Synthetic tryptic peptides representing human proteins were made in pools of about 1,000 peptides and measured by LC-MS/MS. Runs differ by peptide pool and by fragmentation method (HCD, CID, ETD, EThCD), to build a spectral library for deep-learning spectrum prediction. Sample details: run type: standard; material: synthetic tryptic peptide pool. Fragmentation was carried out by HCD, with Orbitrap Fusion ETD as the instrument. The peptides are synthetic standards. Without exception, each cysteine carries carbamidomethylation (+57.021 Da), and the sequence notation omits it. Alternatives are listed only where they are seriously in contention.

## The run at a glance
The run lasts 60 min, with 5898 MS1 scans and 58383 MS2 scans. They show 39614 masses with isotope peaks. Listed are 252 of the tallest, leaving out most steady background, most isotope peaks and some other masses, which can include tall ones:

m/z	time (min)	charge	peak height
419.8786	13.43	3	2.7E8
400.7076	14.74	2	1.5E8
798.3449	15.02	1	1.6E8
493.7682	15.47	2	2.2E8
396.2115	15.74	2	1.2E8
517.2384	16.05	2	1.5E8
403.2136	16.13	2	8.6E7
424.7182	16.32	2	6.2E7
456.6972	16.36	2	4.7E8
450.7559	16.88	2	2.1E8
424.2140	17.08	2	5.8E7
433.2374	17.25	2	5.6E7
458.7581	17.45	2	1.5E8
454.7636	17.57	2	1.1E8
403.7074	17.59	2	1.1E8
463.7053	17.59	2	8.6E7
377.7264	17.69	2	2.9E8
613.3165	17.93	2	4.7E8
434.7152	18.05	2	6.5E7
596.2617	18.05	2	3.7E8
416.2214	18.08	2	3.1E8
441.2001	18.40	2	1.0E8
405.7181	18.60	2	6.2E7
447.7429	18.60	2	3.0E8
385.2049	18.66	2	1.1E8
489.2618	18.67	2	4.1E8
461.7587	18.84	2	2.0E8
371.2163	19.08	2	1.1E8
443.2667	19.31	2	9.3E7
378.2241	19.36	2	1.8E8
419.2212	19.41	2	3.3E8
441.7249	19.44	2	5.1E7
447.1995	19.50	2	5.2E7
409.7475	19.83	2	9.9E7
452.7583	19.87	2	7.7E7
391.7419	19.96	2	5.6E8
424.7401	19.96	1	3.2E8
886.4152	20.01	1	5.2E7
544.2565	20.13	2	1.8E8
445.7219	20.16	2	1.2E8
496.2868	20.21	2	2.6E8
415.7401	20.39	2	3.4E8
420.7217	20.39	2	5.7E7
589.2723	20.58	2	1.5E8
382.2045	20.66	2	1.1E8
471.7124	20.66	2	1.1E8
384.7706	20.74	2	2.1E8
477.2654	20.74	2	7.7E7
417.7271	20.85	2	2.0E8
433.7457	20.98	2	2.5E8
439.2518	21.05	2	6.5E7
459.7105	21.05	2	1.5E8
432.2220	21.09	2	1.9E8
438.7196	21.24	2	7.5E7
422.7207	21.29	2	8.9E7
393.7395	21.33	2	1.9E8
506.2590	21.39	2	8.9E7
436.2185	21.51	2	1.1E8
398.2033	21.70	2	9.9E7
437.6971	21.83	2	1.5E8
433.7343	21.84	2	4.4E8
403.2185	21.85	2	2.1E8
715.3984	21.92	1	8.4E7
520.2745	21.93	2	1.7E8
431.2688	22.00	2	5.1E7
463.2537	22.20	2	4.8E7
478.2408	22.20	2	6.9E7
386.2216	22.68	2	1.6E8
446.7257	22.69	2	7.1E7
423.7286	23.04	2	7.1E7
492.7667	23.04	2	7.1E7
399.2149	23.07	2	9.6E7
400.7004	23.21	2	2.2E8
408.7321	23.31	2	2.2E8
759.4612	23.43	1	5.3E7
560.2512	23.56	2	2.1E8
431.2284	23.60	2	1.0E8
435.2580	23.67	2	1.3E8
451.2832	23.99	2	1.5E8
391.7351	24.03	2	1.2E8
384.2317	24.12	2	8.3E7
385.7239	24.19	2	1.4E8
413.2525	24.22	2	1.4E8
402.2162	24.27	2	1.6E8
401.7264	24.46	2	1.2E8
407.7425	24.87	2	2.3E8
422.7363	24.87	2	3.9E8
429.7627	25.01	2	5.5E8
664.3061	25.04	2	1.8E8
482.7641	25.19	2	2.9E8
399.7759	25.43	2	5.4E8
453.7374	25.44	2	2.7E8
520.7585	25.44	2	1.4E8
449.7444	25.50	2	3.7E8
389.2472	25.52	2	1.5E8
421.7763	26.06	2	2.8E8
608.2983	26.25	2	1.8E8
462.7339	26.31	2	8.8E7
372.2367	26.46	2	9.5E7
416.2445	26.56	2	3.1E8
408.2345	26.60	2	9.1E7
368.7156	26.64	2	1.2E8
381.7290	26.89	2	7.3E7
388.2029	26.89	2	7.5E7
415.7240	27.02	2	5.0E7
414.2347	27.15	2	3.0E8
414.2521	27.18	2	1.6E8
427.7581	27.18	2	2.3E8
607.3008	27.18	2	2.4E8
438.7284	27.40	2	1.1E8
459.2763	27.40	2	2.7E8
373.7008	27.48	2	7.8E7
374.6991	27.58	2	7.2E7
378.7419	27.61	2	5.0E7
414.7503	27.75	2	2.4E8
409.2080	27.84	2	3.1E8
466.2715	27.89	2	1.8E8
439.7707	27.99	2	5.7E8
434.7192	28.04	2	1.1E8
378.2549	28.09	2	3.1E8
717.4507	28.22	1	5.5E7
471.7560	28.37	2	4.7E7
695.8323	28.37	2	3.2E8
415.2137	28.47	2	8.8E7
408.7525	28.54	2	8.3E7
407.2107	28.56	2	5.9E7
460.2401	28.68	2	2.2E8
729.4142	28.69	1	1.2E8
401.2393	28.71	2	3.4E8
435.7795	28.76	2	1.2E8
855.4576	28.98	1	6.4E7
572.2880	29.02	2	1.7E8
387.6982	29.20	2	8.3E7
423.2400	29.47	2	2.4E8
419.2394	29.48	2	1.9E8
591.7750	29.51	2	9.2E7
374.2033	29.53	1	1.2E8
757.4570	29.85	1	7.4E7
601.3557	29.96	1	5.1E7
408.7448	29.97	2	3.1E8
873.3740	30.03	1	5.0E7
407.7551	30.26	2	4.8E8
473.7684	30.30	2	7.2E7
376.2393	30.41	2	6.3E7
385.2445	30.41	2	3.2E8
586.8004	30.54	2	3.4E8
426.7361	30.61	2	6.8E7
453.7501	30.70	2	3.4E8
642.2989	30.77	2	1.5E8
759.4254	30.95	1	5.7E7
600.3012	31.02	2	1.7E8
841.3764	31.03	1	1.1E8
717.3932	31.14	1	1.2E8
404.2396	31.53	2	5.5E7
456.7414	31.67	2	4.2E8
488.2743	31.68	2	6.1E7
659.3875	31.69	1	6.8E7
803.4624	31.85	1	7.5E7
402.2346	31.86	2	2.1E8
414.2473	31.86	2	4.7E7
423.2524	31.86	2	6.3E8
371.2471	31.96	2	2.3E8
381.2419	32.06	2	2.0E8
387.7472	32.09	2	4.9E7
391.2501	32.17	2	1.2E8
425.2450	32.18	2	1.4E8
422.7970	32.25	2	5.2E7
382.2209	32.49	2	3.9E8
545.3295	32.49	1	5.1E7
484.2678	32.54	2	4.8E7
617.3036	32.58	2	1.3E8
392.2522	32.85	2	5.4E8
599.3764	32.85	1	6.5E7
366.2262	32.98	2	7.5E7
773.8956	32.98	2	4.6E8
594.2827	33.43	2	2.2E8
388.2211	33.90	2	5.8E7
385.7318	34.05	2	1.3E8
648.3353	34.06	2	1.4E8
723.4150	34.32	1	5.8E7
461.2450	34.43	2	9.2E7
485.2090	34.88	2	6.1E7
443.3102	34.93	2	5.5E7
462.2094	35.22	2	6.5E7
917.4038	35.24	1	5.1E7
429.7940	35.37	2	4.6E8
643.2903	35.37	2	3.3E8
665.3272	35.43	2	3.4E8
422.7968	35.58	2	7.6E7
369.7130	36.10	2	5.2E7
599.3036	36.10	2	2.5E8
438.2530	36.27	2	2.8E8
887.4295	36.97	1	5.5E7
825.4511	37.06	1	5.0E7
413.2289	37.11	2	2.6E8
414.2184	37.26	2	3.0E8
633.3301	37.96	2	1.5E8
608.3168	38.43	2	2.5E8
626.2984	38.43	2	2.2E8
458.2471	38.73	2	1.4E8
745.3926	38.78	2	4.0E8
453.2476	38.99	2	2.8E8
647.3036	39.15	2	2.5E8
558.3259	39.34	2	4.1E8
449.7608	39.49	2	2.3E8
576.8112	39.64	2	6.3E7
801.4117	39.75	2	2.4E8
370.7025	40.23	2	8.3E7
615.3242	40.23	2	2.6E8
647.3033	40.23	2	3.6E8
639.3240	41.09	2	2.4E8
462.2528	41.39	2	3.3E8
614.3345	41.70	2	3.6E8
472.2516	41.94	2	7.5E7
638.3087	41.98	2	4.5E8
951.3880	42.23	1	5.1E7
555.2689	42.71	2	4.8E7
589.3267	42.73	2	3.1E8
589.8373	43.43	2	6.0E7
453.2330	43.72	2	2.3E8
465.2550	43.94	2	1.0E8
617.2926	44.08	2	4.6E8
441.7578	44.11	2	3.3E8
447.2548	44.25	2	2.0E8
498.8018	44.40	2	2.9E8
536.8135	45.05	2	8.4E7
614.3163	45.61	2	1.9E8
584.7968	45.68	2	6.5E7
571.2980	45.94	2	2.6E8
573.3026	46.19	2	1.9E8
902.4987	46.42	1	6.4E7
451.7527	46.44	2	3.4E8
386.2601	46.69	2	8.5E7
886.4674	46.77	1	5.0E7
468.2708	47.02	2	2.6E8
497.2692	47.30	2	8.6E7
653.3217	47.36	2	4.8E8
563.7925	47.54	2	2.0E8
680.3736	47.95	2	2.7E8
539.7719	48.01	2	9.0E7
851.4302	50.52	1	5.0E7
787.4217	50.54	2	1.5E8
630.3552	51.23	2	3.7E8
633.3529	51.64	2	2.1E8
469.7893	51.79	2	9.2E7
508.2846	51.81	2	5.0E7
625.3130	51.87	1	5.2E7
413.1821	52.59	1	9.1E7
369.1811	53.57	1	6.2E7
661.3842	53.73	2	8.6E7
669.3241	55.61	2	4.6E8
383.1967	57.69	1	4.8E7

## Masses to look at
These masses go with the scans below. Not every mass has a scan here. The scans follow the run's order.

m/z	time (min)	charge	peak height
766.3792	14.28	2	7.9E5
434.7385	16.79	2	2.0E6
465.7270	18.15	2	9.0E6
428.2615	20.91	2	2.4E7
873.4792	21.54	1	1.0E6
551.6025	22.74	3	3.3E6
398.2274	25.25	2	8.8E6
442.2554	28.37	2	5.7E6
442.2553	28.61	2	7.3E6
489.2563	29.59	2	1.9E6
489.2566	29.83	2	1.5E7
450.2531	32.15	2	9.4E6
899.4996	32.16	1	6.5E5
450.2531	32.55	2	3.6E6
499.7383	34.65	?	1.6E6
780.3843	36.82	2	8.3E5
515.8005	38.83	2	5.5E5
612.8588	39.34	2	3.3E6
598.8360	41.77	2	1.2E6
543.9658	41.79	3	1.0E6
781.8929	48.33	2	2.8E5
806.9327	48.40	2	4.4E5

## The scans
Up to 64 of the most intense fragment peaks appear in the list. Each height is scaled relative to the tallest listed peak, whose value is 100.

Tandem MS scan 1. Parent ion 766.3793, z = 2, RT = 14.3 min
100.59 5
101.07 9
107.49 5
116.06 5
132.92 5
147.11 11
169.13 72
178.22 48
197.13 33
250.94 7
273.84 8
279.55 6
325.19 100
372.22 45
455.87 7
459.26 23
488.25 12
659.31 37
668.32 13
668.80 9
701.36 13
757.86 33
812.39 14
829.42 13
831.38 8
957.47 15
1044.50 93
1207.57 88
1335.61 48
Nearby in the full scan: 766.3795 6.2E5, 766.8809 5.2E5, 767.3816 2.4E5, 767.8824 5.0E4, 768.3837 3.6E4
Candidate sequences:
1) PVQYSQQQNSPQK - confident
Ions assigned:
- 101.07: imm. Q
- 147.11: y1
- 169.13: a2
- 197.13: b2
- 325.19: b3
- 372.22: y3
- 459.26: y4
- 488.25: b4
- 659.31: y11-H2O 2+
- 701.36: y6
- 757.86: p-NH3 2+
- 812.39: y7-NH3
- 829.42: y7
- 957.47: y8
- 1044.50: y9
- 1207.57: y10

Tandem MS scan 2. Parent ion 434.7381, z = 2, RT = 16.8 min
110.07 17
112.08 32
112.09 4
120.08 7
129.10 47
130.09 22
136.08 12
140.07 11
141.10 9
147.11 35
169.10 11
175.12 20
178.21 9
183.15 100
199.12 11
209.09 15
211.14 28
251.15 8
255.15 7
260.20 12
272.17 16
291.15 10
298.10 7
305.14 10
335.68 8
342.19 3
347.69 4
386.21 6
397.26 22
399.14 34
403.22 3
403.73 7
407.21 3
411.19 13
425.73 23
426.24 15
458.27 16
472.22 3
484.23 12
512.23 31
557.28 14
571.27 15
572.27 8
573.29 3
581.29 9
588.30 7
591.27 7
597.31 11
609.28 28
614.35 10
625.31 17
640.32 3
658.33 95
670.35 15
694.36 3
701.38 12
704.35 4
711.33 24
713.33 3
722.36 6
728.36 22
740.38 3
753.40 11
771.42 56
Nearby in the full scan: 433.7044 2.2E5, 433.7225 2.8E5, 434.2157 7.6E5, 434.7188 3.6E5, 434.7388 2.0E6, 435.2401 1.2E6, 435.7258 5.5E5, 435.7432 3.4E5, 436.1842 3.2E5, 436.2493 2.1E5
Candidate sequences:
1) PLTCHIK - confident
Ions assigned:
- 110.07: imm. H
- 129.10: y1-H2O
- 130.09: y1-NH3
- 147.11: y1
- 183.15: a2
- 211.14: b2
- 251.15: int HI
- 260.20: y2
- 298.10: int CH
- 305.14: b5 2+
- 386.21: y6 2+
- 397.26: y3
- 399.14: int TCH
- 425.73: p-H2O 2+
- 472.22: b4
- 512.23: int LTCH
- 557.28: y4
- 581.29: a5
- 591.27: b5-H2O
- 609.28: b5
- 640.32: y5-H2O
- 658.33: y5
- 704.35: b6-H2O
- 722.36: b6
- 753.40: y6-H2O
- 771.42: y6

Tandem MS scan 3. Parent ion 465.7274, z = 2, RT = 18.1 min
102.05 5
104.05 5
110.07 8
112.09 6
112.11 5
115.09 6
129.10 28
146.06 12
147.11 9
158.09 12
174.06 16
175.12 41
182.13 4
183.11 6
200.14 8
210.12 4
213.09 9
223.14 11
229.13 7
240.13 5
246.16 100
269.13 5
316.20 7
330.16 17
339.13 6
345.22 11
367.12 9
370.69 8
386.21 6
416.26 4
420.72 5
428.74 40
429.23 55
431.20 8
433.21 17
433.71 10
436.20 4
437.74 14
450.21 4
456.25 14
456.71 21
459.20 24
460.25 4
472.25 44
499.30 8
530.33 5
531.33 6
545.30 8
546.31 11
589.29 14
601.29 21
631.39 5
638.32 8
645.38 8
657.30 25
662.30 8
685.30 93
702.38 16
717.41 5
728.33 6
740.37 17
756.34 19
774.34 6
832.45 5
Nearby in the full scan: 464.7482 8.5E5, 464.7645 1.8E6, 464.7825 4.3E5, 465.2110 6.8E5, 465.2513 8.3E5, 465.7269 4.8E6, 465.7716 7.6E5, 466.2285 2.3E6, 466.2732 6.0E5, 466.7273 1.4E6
Candidate sequences:
1) (ac)-MREPEAR - fairly confident
Ions assigned:
- 102.05: imm. E
- 104.05: imm. M
- 112.09: imm. R-NH3
- 146.06: a1
- 158.09: y1-NH3
- 174.06: b1
- 175.12: y1
- 229.13: y2-NH3
- 246.16: y2
- 330.16: b2
- 370.69: y6-NH3 2+
- 431.20: a3
- 459.20: b3
- 472.25: y4
- 601.29: y5
- 657.30: a5
- 685.30: b5
- 728.33: a6
- 740.37: y6-NH3
- 756.34: b6

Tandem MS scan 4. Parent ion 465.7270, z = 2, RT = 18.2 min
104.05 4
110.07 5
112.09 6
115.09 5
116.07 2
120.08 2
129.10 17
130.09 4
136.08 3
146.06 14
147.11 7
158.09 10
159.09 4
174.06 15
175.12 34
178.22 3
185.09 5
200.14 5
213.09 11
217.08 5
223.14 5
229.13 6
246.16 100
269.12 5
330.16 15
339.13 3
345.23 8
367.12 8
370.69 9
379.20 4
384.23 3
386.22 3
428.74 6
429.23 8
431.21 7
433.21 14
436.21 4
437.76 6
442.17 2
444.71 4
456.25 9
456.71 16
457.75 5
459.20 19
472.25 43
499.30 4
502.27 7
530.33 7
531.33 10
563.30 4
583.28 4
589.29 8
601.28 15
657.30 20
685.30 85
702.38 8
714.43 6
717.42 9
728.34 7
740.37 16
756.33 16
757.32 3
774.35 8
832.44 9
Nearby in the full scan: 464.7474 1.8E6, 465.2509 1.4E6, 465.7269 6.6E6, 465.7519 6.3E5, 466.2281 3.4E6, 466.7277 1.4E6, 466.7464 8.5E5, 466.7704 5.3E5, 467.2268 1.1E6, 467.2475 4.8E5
The same precursor as scan 3 and at about the same time. The peaks in common include scan 3's b1, b2, b3, b5, b6, y1, y2 and y4.
Candidate sequences:
1) (ac)-MREPEAR - fairly confident
Ions assigned:
- 104.05: imm. M
- 112.09: imm. R-NH3
- 146.06: a1
- 158.09: y1-NH3
- 174.06: b1
- 175.12: y1
- 229.13: y2-NH3
- 246.16: y2
- 330.16: b2
- 370.69: y6-NH3 2+
- 379.20: y6 2+
- 431.21: a3
- 442.17: b3-NH3
- 459.20: b3
- 472.25: y4
- 583.28: y5-H2O
- 657.30: a5
- 685.30: b5
- 728.34: a6
- 740.37: y6-NH3
- 756.33: b6

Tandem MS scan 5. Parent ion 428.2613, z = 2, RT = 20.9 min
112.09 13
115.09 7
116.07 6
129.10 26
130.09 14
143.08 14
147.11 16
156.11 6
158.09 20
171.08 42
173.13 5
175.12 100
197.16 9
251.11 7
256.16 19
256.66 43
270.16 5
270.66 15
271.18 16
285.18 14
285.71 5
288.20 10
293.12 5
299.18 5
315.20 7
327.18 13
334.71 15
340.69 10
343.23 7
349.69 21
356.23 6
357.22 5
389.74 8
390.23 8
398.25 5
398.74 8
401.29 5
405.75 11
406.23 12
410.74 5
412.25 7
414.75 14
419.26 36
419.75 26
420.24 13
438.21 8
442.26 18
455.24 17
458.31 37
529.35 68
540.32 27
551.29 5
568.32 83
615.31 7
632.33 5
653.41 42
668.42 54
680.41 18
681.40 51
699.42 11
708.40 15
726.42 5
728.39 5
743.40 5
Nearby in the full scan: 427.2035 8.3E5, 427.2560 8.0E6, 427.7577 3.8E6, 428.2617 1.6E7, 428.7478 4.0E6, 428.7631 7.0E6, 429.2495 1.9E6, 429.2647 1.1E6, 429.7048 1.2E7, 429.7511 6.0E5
Candidate sequences:
1) (ac)-QRAGIIR - fairly confident
Ions assigned:
- 112.09: imm. R-NH3
- 143.08: a1
- 158.09: y1-NH3
- 171.08: b1
- 175.12: y1
- 256.66: y5-NH3 2+
- 271.18: y2-NH3
- 288.20: y2
- 299.18: a2
- 327.18: b2
- 334.71: y6-NH3 2+
- 343.23: y6 2+
- 398.25: int RAGI
- 401.29: y3
- 419.26: p-H2O 2+
- 419.75: p-NH3 2+
- 438.21: b4-NH3
- 455.24: b4
- 458.31: y4
- 529.35: y5
- 540.32: a5
- 551.29: b5-NH3
- 568.32: b5
- 653.41: a6
- 668.42: y6-NH3
- 681.40: b6

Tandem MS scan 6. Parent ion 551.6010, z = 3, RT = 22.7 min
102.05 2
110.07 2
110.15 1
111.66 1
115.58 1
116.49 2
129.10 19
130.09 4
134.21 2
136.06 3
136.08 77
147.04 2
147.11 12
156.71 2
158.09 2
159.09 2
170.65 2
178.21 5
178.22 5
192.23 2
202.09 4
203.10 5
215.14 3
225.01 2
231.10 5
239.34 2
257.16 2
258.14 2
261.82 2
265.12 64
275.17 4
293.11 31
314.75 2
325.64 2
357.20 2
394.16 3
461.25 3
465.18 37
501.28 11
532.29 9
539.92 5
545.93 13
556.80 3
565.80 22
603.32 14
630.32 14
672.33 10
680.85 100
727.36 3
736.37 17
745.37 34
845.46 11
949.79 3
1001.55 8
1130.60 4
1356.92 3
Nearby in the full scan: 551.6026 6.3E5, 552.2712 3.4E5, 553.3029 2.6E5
Candidate sequences:
1) YETEEGVNKAAWQK - confident
Ions assigned:
- 102.05: imm. E
- 129.10: y1-H2O
- 130.09: y1-NH3
- 136.08: imm. Y
- 147.11: y1
- 159.09: imm. W
- 203.10: int ET-CO
- 231.10: int ET
- 257.16: y2-H2O
- 258.14: y2-NH3
- 265.12: a2
- 275.17: y2
- 293.11: b2
- 394.16: b3
- 461.25: y3
- 501.28: y9 2+
- 532.29: y4
- 556.80: y10-H2O 2+
- 565.80: y10 2+
- 603.32: y5
- 630.32: y11 2+
- 672.33: y12-NH3 2+
- 680.85: y12 2+
- 736.37: y13-H2O 2+
- 745.37: y13 2+
- 845.46: y7
- 1001.55: y9
- 1130.60: y10

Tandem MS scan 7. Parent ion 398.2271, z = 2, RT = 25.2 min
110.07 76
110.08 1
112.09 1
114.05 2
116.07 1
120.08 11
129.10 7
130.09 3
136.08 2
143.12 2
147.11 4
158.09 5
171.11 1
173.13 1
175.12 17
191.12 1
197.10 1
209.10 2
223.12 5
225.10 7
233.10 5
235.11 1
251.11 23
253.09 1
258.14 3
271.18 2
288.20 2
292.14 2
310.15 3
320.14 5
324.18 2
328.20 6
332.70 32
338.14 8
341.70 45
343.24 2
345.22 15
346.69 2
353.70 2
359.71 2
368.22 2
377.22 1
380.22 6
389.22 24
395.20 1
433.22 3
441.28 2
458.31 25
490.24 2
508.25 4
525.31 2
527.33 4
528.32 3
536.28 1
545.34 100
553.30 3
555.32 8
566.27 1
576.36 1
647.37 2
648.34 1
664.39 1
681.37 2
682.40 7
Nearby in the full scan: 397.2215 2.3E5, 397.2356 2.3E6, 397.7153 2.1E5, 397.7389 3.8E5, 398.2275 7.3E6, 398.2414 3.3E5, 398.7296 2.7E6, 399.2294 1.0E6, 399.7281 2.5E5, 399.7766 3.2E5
Candidate sequences:
1) (ac)-AHSLGIR - fairly confident
Ions assigned:
- 110.07: imm. H
- 112.09: imm. R-NH3
- 114.05: b1
- 143.12: int LG-CO
- 158.09: y1-NH3
- 171.11: int LG
- 175.12: y1
- 197.10: int HS-CO
- 223.12: a2
- 225.10: int HS
- 233.10: b2-H2O
- 251.11: b2
- 258.14: int SLG
- 271.18: y2-NH3
- 288.20: y2
- 310.15: a3
- 320.14: b3-H2O
- 328.20: y3-NH3
- 332.70: y6-H2O 2+
- 338.14: b3
- 341.70: y6 2+
- 345.22: y3
- 389.22: p-H2O 2+
- 395.20: int HSLG
- 433.22: b4-H2O
- 441.28: y4-NH3
- 458.31: y4
- 490.24: b5-H2O
- 508.25: b5
- 527.33: y5-H2O
- 528.32: y5-NH3
- 545.34: y5
- 664.39: y6-H2O
- 682.40: y6

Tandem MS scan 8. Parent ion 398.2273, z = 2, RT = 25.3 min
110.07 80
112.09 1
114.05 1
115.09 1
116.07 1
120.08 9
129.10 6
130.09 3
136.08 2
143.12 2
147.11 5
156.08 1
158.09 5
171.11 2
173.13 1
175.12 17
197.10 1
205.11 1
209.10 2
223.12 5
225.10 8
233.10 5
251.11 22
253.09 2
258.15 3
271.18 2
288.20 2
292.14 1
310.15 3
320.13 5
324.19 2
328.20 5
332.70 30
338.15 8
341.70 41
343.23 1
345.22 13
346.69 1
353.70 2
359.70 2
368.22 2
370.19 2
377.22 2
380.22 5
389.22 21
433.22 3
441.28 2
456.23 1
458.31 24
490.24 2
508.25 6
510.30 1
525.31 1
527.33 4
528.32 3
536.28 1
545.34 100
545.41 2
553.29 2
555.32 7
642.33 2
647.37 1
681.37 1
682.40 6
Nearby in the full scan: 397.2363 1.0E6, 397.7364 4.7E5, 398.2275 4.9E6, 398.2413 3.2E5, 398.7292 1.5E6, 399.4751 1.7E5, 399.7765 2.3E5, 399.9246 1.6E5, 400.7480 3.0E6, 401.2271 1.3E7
The same precursor as scan 7 and at about the same time. Shared peaks include scan 7's b5, y1, y2, y3, y4, y5, y6 and y6 2+.
Candidate sequences:
1) (ac)-AHSLGIR - fairly confident
Ions assigned:
- 110.07: imm. H
- 112.09: imm. R-NH3
- 114.05: b1
- 143.12: int LG-CO
- 158.09: y1-NH3
- 171.11: int LG
- 175.12: y1
- 197.10: int HS-CO
- 223.12: a2
- 225.10: int HS
- 233.10: b2-H2O
- 251.11: b2
- 258.15: int SLG
- 271.18: y2-NH3
- 288.20: y2
- 310.15: a3
- 320.13: b3-H2O
- 328.20: y3-NH3
- 332.70: y6-H2O 2+
- 338.15: b3
- 341.70: y6 2+
- 345.22: y3
- 389.22: p-H2O 2+
- 433.22: b4-H2O
- 441.28: y4-NH3
- 458.31: y4
- 490.24: b5-H2O
- 508.25: b5
- 527.33: y5-H2O
- 545.34: y5
- 682.40: y6

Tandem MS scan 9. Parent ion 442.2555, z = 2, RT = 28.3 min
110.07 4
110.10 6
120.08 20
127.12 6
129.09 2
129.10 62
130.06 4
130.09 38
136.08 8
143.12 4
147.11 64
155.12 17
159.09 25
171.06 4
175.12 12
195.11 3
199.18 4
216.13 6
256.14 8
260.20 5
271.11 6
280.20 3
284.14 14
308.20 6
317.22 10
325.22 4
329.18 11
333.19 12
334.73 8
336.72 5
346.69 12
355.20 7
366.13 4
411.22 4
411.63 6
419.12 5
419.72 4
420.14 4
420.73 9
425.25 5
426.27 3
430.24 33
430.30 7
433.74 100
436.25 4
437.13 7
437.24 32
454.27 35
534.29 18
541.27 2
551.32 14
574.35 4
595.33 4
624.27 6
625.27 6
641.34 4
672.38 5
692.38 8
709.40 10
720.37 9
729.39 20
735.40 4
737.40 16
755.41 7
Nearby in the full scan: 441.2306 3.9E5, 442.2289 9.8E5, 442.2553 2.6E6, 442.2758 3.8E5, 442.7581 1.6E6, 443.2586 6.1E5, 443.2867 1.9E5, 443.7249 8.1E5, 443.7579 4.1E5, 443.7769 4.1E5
Candidate sequences:
1) (+26)-KGLEPWK - fairly confident
Ions assigned:
- 127.12: a1
- 129.10: y1-H2O
- 130.09: y1-NH3
- 147.11: y1
- 155.12: b1
- 159.09: imm. W
- 195.11: b2-NH3
- 256.14: int PW-CO
- 284.14: int PW
- 308.20: b3-NH3
- 325.22: b3
- 333.19: y2
- 426.27: a4
- 430.24: y3
- 433.74: p-NH3 2+
- 436.25: b4-H2O
- 437.24: b4-NH3
- 454.27: b4
- 534.29: b5-NH3
- 541.27: y4-H2O
- 551.32: b5
- 672.38: y5
- 709.40: a6
- 720.37: b6-NH3
- 729.39: y6
- 737.40: b6

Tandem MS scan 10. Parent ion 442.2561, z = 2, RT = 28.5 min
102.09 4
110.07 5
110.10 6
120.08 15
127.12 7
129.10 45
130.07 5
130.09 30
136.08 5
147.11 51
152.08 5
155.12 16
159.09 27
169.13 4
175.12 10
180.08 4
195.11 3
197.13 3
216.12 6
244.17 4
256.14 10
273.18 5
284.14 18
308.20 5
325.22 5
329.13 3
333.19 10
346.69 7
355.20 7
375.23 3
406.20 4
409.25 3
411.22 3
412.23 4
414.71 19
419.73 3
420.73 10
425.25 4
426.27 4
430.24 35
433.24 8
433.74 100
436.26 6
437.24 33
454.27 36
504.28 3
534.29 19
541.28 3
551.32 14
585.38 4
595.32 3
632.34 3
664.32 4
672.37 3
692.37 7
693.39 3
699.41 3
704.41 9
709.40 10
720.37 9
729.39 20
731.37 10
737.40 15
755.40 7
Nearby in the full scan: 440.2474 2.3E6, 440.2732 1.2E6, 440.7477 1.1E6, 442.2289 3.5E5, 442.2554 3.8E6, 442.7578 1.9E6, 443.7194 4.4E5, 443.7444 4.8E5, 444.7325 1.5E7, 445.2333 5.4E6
The same precursor as scan 9 and at about the same time. Recurring here: scan 9's b4, b5, b6, y1, y2, y3, y5 and y6.
Candidate sequences:
1) (+26)-KGLEPWK - fairly confident
Ions assigned:
- 127.12: a1
- 129.10: y1-H2O
- 130.09: y1-NH3
- 147.11: y1
- 155.12: b1
- 159.09: imm. W
- 195.11: b2-NH3
- 256.14: int PW-CO
- 284.14: int PW
- 308.20: b3-NH3
- 325.22: b3
- 333.19: y2
- 412.23: y3-H2O
- 426.27: a4
- 430.24: y3
- 433.74: p-NH3 2+
- 436.26: b4-H2O
- 437.24: b4-NH3
- 454.27: b4
- 534.29: b5-NH3
- 541.28: y4-H2O
- 551.32: b5
- 672.37: y5
- 709.40: a6
- 720.37: b6-NH3
- 729.39: y6
- 737.40: b6

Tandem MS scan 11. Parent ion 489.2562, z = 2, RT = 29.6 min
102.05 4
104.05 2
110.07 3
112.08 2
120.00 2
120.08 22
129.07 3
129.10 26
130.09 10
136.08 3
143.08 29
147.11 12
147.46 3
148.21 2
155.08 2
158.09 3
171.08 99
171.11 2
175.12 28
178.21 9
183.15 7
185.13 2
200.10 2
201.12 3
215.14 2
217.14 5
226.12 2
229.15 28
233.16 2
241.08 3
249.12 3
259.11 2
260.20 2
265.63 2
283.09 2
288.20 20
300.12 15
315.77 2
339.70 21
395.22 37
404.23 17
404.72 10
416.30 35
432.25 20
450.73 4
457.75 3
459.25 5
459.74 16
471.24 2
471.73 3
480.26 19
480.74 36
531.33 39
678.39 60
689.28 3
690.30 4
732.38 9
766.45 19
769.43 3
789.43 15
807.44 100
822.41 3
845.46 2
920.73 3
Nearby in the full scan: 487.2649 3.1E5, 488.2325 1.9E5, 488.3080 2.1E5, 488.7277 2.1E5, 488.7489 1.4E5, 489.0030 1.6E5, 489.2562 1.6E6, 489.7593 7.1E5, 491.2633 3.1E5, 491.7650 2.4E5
Candidate sequences:
1) (ac)-QEFDKLR - fairly confident
Ions assigned:
- 102.05: imm. E
- 120.08: imm. F
- 143.08: a1
- 158.09: y1-NH3
- 171.08: b1
- 175.12: y1
- 283.09: b2-NH3
- 288.20: y2
- 300.12: b2
- 339.70: y5 2+
- 395.22: y6-H2O 2+
- 404.23: y6 2+
- 416.30: y3
- 480.74: p-NH3 2+
- 531.33: y4
- 678.39: y5
- 690.30: b5
- 789.43: y6-H2O
- 807.44: y6

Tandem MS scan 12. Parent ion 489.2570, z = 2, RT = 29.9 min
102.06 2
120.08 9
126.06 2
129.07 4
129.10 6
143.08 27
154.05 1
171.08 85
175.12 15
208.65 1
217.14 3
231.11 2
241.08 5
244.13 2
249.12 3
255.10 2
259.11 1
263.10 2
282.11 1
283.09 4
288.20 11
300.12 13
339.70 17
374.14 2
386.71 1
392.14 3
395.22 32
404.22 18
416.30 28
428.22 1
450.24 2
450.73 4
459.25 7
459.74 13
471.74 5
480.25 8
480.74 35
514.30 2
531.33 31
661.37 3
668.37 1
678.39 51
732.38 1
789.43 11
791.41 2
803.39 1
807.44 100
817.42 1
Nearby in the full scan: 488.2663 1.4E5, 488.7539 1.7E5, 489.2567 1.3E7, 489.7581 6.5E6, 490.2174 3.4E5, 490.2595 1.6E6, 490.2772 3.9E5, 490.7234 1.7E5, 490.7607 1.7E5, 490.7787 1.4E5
The same precursor as scan 11 and at about the same time. Recurring here: scan 11's y1, y2, y3, y4, y5, y5 2+, y6 and y6 2+.
Candidate sequences:
1) (ac)-QEFDKLR - leaning
Ions assigned:
- 102.06: imm. E
- 120.08: imm. F
- 143.08: a1
- 171.08: b1
- 175.12: y1
- 244.13: int DK
- 263.10: int FD
- 282.11: b2-H2O
- 283.09: b2-NH3
- 288.20: y2
- 300.12: b2
- 339.70: y5 2+
- 374.14: int EFD-H2O
- 392.14: int EFD
- 395.22: y6-H2O 2+
- 404.22: y6 2+
- 416.30: y3
- 480.25: p-H2O 2+
- 480.74: p-NH3 2+
- 514.30: y4-NH3
- 531.33: y4
- 661.37: y5-NH3
- 678.39: y5
- 789.43: y6-H2O
- 803.39: b6
- 807.44: y6

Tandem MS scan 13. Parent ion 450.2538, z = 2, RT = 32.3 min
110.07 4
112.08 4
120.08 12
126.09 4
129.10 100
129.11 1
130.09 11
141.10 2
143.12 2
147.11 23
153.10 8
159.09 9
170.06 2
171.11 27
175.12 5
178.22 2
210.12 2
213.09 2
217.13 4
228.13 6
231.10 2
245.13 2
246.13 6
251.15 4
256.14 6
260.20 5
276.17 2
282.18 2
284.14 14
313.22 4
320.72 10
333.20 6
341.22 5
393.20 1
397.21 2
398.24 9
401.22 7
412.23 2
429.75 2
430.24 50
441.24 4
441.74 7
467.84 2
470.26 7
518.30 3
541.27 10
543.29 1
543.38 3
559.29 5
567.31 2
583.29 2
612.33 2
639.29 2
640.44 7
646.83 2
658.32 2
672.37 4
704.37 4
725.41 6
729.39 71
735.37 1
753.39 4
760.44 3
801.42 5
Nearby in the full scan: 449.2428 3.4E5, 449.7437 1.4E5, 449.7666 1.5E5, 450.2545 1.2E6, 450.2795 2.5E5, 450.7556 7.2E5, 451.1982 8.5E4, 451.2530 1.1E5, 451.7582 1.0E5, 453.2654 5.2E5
Compared with scan 10, the neutral mass is about 16.00 Da heavier. Recurring here: scan 10's y1, y2, y3, y5 and y6. Shifted by that mass: scan 10's b1 to 171.11, b3 to 341.22, b4 to 470.26, b5 to 567.31, b6 to 753.39.
Candidate sequences:
1) (ac)-KGLEPWK - fairly confident
Ions assigned:
- 129.10: y1-H2O
- 130.09: y1-NH3
- 143.12: a1
- 147.11: y1
- 159.09: imm. W
- 171.11: b1
- 210.12: b2-H2O
- 228.13: b2
- 256.14: int PW-CO
- 284.14: int PW
- 313.22: a3
- 333.20: y2
- 341.22: b3
- 412.23: y3-H2O
- 430.24: y3
- 441.24: p-H2O 2+
- 441.74: p-NH3 2+
- 470.26: b4
- 541.27: y4-H2O
- 559.29: y4
- 567.31: b5
- 672.37: y5
- 729.39: y6
- 753.39: b6

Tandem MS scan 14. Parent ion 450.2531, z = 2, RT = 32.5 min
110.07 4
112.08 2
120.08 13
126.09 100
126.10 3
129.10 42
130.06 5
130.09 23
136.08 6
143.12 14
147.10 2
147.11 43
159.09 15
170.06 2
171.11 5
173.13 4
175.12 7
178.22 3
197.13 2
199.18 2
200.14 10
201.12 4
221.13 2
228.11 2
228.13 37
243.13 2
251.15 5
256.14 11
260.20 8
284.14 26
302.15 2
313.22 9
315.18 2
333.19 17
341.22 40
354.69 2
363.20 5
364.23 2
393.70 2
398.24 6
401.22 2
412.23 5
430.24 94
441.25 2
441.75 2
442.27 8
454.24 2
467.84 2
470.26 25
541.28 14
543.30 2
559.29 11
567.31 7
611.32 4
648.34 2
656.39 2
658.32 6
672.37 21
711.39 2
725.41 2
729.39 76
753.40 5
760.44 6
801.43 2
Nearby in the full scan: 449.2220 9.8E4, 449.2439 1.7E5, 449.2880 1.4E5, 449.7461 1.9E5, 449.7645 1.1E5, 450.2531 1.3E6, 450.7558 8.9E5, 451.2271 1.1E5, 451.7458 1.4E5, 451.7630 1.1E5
The same precursor as scan 13 and at about the same time. Shared peaks include scan 13's b5, b6, y1, y2, y3, y4, y5 and y6.
Candidate sequences:
1) (ac)-KGLEPWK - fairly confident
Ions assigned:
- 129.10: y1-H2O
- 130.09: y1-NH3
- 143.12: a1
- 147.11: y1
- 159.09: imm. W
- 171.11: b1
- 200.14: a2
- 228.13: b2
- 243.13: int LE
- 256.14: int PW-CO
- 284.14: int PW
- 313.22: a3
- 315.18: y2-H2O
- 333.19: y2
- 341.22: b3
- 412.23: y3-H2O
- 430.24: y3
- 441.25: p-H2O 2+
- 470.26: b4
- 541.28: y4-H2O
- 559.29: y4
- 567.31: b5
- 672.37: y5
- 711.39: y6-H2O
- 729.39: y6
- 753.40: b6

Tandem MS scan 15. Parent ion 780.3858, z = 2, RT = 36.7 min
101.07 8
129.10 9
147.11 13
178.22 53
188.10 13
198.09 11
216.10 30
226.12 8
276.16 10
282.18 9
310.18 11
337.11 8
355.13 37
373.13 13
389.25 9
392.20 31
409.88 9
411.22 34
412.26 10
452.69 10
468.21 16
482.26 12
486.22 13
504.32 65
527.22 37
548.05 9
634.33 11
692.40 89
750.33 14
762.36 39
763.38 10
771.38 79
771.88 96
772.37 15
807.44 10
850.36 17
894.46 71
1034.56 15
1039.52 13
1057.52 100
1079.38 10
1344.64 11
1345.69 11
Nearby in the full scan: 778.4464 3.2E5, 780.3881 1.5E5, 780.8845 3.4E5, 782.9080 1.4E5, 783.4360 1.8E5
Candidate sequences:
1) QSSSLYSDPLATYK - confident
Ions assigned:
- 101.07: a1
- 129.10: y1-H2O
- 147.11: y1
- 188.10: a2
- 198.09: b2-H2O
- 216.10: b2
- 282.18: int PLA
- 310.18: y2
- 373.13: b4-NH3
- 411.22: y3
- 482.26: y4
- 486.22: b5-NH3
- 692.40: y6
- 771.38: p-H2O 2+
- 771.88: p-NH3 2+
- 807.44: y7
- 850.36: b8-H2O
- 894.46: y8
- 1039.52: y9-H2O
- 1057.52: y9
- 1344.64: y12

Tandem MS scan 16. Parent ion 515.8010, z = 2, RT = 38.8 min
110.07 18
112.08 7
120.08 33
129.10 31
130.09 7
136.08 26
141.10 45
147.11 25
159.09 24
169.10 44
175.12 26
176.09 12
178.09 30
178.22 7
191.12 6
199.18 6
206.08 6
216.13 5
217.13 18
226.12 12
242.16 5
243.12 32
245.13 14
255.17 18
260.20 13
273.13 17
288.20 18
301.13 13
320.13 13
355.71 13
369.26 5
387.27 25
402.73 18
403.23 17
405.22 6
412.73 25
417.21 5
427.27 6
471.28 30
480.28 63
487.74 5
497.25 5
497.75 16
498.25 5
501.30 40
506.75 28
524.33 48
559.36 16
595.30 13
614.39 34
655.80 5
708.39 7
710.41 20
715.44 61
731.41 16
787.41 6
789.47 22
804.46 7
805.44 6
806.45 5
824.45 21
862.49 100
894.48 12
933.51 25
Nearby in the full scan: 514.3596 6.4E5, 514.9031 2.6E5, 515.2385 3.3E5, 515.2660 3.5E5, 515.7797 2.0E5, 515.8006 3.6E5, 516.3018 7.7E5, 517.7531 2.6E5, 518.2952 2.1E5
Candidate sequences:
1) APFTLGPSLK - confident
Ions assigned:
- 120.08: imm. F
- 129.10: y1-H2O
- 130.09: y1-NH3
- 141.10: a2
- 147.11: y1
- 169.10: b2
- 260.20: y2
- 417.21: b4
- 471.28: y9-H2O 2+
- 480.28: y9 2+
- 501.30: y5
- 614.39: y6
- 715.44: y7

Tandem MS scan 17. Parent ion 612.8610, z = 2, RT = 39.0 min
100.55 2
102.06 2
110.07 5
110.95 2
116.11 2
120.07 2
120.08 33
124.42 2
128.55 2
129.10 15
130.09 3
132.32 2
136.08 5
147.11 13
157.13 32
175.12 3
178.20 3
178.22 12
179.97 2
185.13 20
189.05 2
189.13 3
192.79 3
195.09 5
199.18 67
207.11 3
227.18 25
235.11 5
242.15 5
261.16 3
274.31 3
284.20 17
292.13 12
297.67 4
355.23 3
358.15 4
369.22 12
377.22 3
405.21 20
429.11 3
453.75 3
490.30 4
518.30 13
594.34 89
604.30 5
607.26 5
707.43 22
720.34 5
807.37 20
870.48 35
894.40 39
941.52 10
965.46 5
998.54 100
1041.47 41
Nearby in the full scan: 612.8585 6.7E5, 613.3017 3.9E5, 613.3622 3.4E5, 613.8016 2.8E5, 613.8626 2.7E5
Candidate sequences:
1) LIGAYLPQPPR - confident
Ions assigned:
- 136.08: imm. Y
- 175.12: y1
- 199.18: a2
- 207.11: int AY-CO
- 227.18: b2
- 235.11: int AY
- 242.15: int IGA
- 284.20: b3
- 292.13: int GAY
- 297.67: y5 2+
- 355.23: b4
- 369.22: y3
- 405.21: int IGAY
- 490.30: a5
- 518.30: b5
- 594.34: y5
- 707.43: y6
- 870.48: y7
- 941.52: y8
- 998.54: y9

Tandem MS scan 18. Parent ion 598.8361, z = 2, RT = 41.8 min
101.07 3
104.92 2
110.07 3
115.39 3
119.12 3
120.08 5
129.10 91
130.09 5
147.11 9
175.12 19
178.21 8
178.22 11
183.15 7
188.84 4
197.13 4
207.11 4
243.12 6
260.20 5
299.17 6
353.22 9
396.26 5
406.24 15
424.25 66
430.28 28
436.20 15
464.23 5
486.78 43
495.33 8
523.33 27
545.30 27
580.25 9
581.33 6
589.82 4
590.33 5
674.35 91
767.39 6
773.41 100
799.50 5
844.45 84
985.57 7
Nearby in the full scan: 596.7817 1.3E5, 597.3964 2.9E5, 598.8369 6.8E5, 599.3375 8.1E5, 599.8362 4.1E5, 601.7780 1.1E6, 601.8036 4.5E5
Candidate sequences:
1) (pyro)-QLKAVEDAIAR - confident
Ions assigned:
- 101.07: imm. Q
- 175.12: y1
- 197.13: a2
- 207.11: b2-H2O
- 353.22: b3
- 396.26: a4
- 406.24: b4-H2O
- 424.25: b4
- 430.28: y4
- 486.78: y9 2+
- 523.33: b5
- 545.30: y5
- 589.82: p-H2O 2+
- 590.33: p-NH3 2+
- 674.35: y6
- 767.39: b7
- 773.41: y7
- 844.45: y8

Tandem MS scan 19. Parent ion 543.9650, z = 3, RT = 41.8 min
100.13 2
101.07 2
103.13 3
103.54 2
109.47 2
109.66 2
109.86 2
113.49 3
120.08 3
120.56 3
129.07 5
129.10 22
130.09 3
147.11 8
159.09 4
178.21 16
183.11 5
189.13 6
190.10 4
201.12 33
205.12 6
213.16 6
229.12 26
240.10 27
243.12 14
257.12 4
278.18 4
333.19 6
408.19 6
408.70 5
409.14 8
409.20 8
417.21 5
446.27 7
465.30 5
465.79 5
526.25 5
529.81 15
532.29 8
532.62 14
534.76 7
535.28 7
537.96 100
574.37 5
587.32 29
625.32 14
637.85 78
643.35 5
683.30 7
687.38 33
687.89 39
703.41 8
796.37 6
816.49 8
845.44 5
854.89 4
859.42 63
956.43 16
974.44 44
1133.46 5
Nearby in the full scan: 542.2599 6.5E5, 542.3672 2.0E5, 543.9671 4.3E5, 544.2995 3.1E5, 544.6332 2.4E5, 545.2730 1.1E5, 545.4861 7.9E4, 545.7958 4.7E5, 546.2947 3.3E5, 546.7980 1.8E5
Candidate sequences:
1) QQVTDELLEKIASR - confident
Ions assigned:
- 101.07: a1
- 183.11: int VT-H2O
- 201.12: int VT
- 240.10: b2-NH3
- 257.12: b2
- 333.19: y3
- 446.27: y4
- 465.30: y8 2+
- 529.81: y9 2+
- 537.96: p-H2O 3+
- 574.37: y5
- 587.32: y10 2+
- 637.85: y11 2+
- 683.30: b6-H2O
- 687.38: y12 2+
- 687.89: y12 2+ M+1
- 703.41: y6
- 796.37: b7-H2O
- 816.49: y7

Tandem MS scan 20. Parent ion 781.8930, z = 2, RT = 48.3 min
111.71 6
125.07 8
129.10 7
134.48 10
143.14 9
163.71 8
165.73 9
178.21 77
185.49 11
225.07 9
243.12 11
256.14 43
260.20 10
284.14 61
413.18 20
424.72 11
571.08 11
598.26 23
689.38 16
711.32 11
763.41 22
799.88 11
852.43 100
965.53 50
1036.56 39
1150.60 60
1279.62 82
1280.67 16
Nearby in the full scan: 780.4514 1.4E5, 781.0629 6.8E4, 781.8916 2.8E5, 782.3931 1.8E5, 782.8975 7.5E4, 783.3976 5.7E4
Candidate sequences:
1) PWENAIYCLAVAR - confident
Ions assigned:
- 256.14: a2
- 284.14: b2
- 413.18: b3
- 598.26: b5
- 689.38: y6
- 852.43: y7
- 965.53: y8
- 1036.56: y9
- 1150.60: y10

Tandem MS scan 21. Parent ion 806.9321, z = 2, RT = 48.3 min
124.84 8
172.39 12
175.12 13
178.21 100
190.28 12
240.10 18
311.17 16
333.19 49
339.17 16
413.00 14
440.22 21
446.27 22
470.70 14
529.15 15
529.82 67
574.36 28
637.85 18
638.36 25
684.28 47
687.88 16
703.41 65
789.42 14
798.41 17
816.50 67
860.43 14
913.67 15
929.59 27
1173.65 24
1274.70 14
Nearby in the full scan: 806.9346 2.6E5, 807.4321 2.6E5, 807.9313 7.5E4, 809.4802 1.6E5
Against scan 19, the neutral mass is about 17.02 Da lighter. Recurring here: scan 19's y3, y4, y5, y6, y7, y9 2+ and y11 2+. Shifted by that mass: scan 19's b2 to 240.10.
Candidate sequences:
1) (pyro)-QQVTDELLEKIASR - confident
Ions assigned:
- 175.12: y1
- 240.10: b2
- 311.17: a3
- 333.19: y3
- 339.17: b3
- 440.22: b4
- 446.27: y4
- 529.82: y9 2+
- 574.36: y5
- 637.85: y11 2+
- 638.36: y11 2+ M+1
- 684.28: b6
- 703.41: y6
- 798.41: p-NH3 2+
- 816.50: y7
- 929.59: y8
- 1173.65: y10
- 1274.70: y11

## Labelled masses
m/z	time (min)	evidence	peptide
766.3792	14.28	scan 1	PVQYSQQQNSPQK
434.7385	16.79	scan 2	PLTCHIK
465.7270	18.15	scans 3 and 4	(ac)-MREPEAR
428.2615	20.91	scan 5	(ac)-QRAGIIR
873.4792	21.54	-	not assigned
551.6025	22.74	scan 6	YETEEGVNKAAWQK
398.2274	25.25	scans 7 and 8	(ac)-AHSLGIR
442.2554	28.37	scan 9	(+26)-KGLEPWK
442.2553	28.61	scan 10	(+26)-KGLEPWK
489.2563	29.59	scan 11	(ac)-QEFDKLR
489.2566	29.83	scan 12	(ac)-QEFDKLR (uncertain)
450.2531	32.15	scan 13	(ac)-KGLEPWK
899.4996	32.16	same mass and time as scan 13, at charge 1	(ac)-KGLEPWK
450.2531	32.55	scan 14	(ac)-KGLEPWK
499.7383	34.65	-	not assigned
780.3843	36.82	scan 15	QSSSLYSDPLATYK
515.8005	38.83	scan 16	APFTLGPSLK
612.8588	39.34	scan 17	LIGAYLPQPPR
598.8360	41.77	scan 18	(pyro)-QLKAVEDAIAR
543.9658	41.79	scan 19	QQVTDELLEKIASR
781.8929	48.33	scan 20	PWENAIYCLAVAR
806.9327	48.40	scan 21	(pyro)-QQVTDELLEKIASR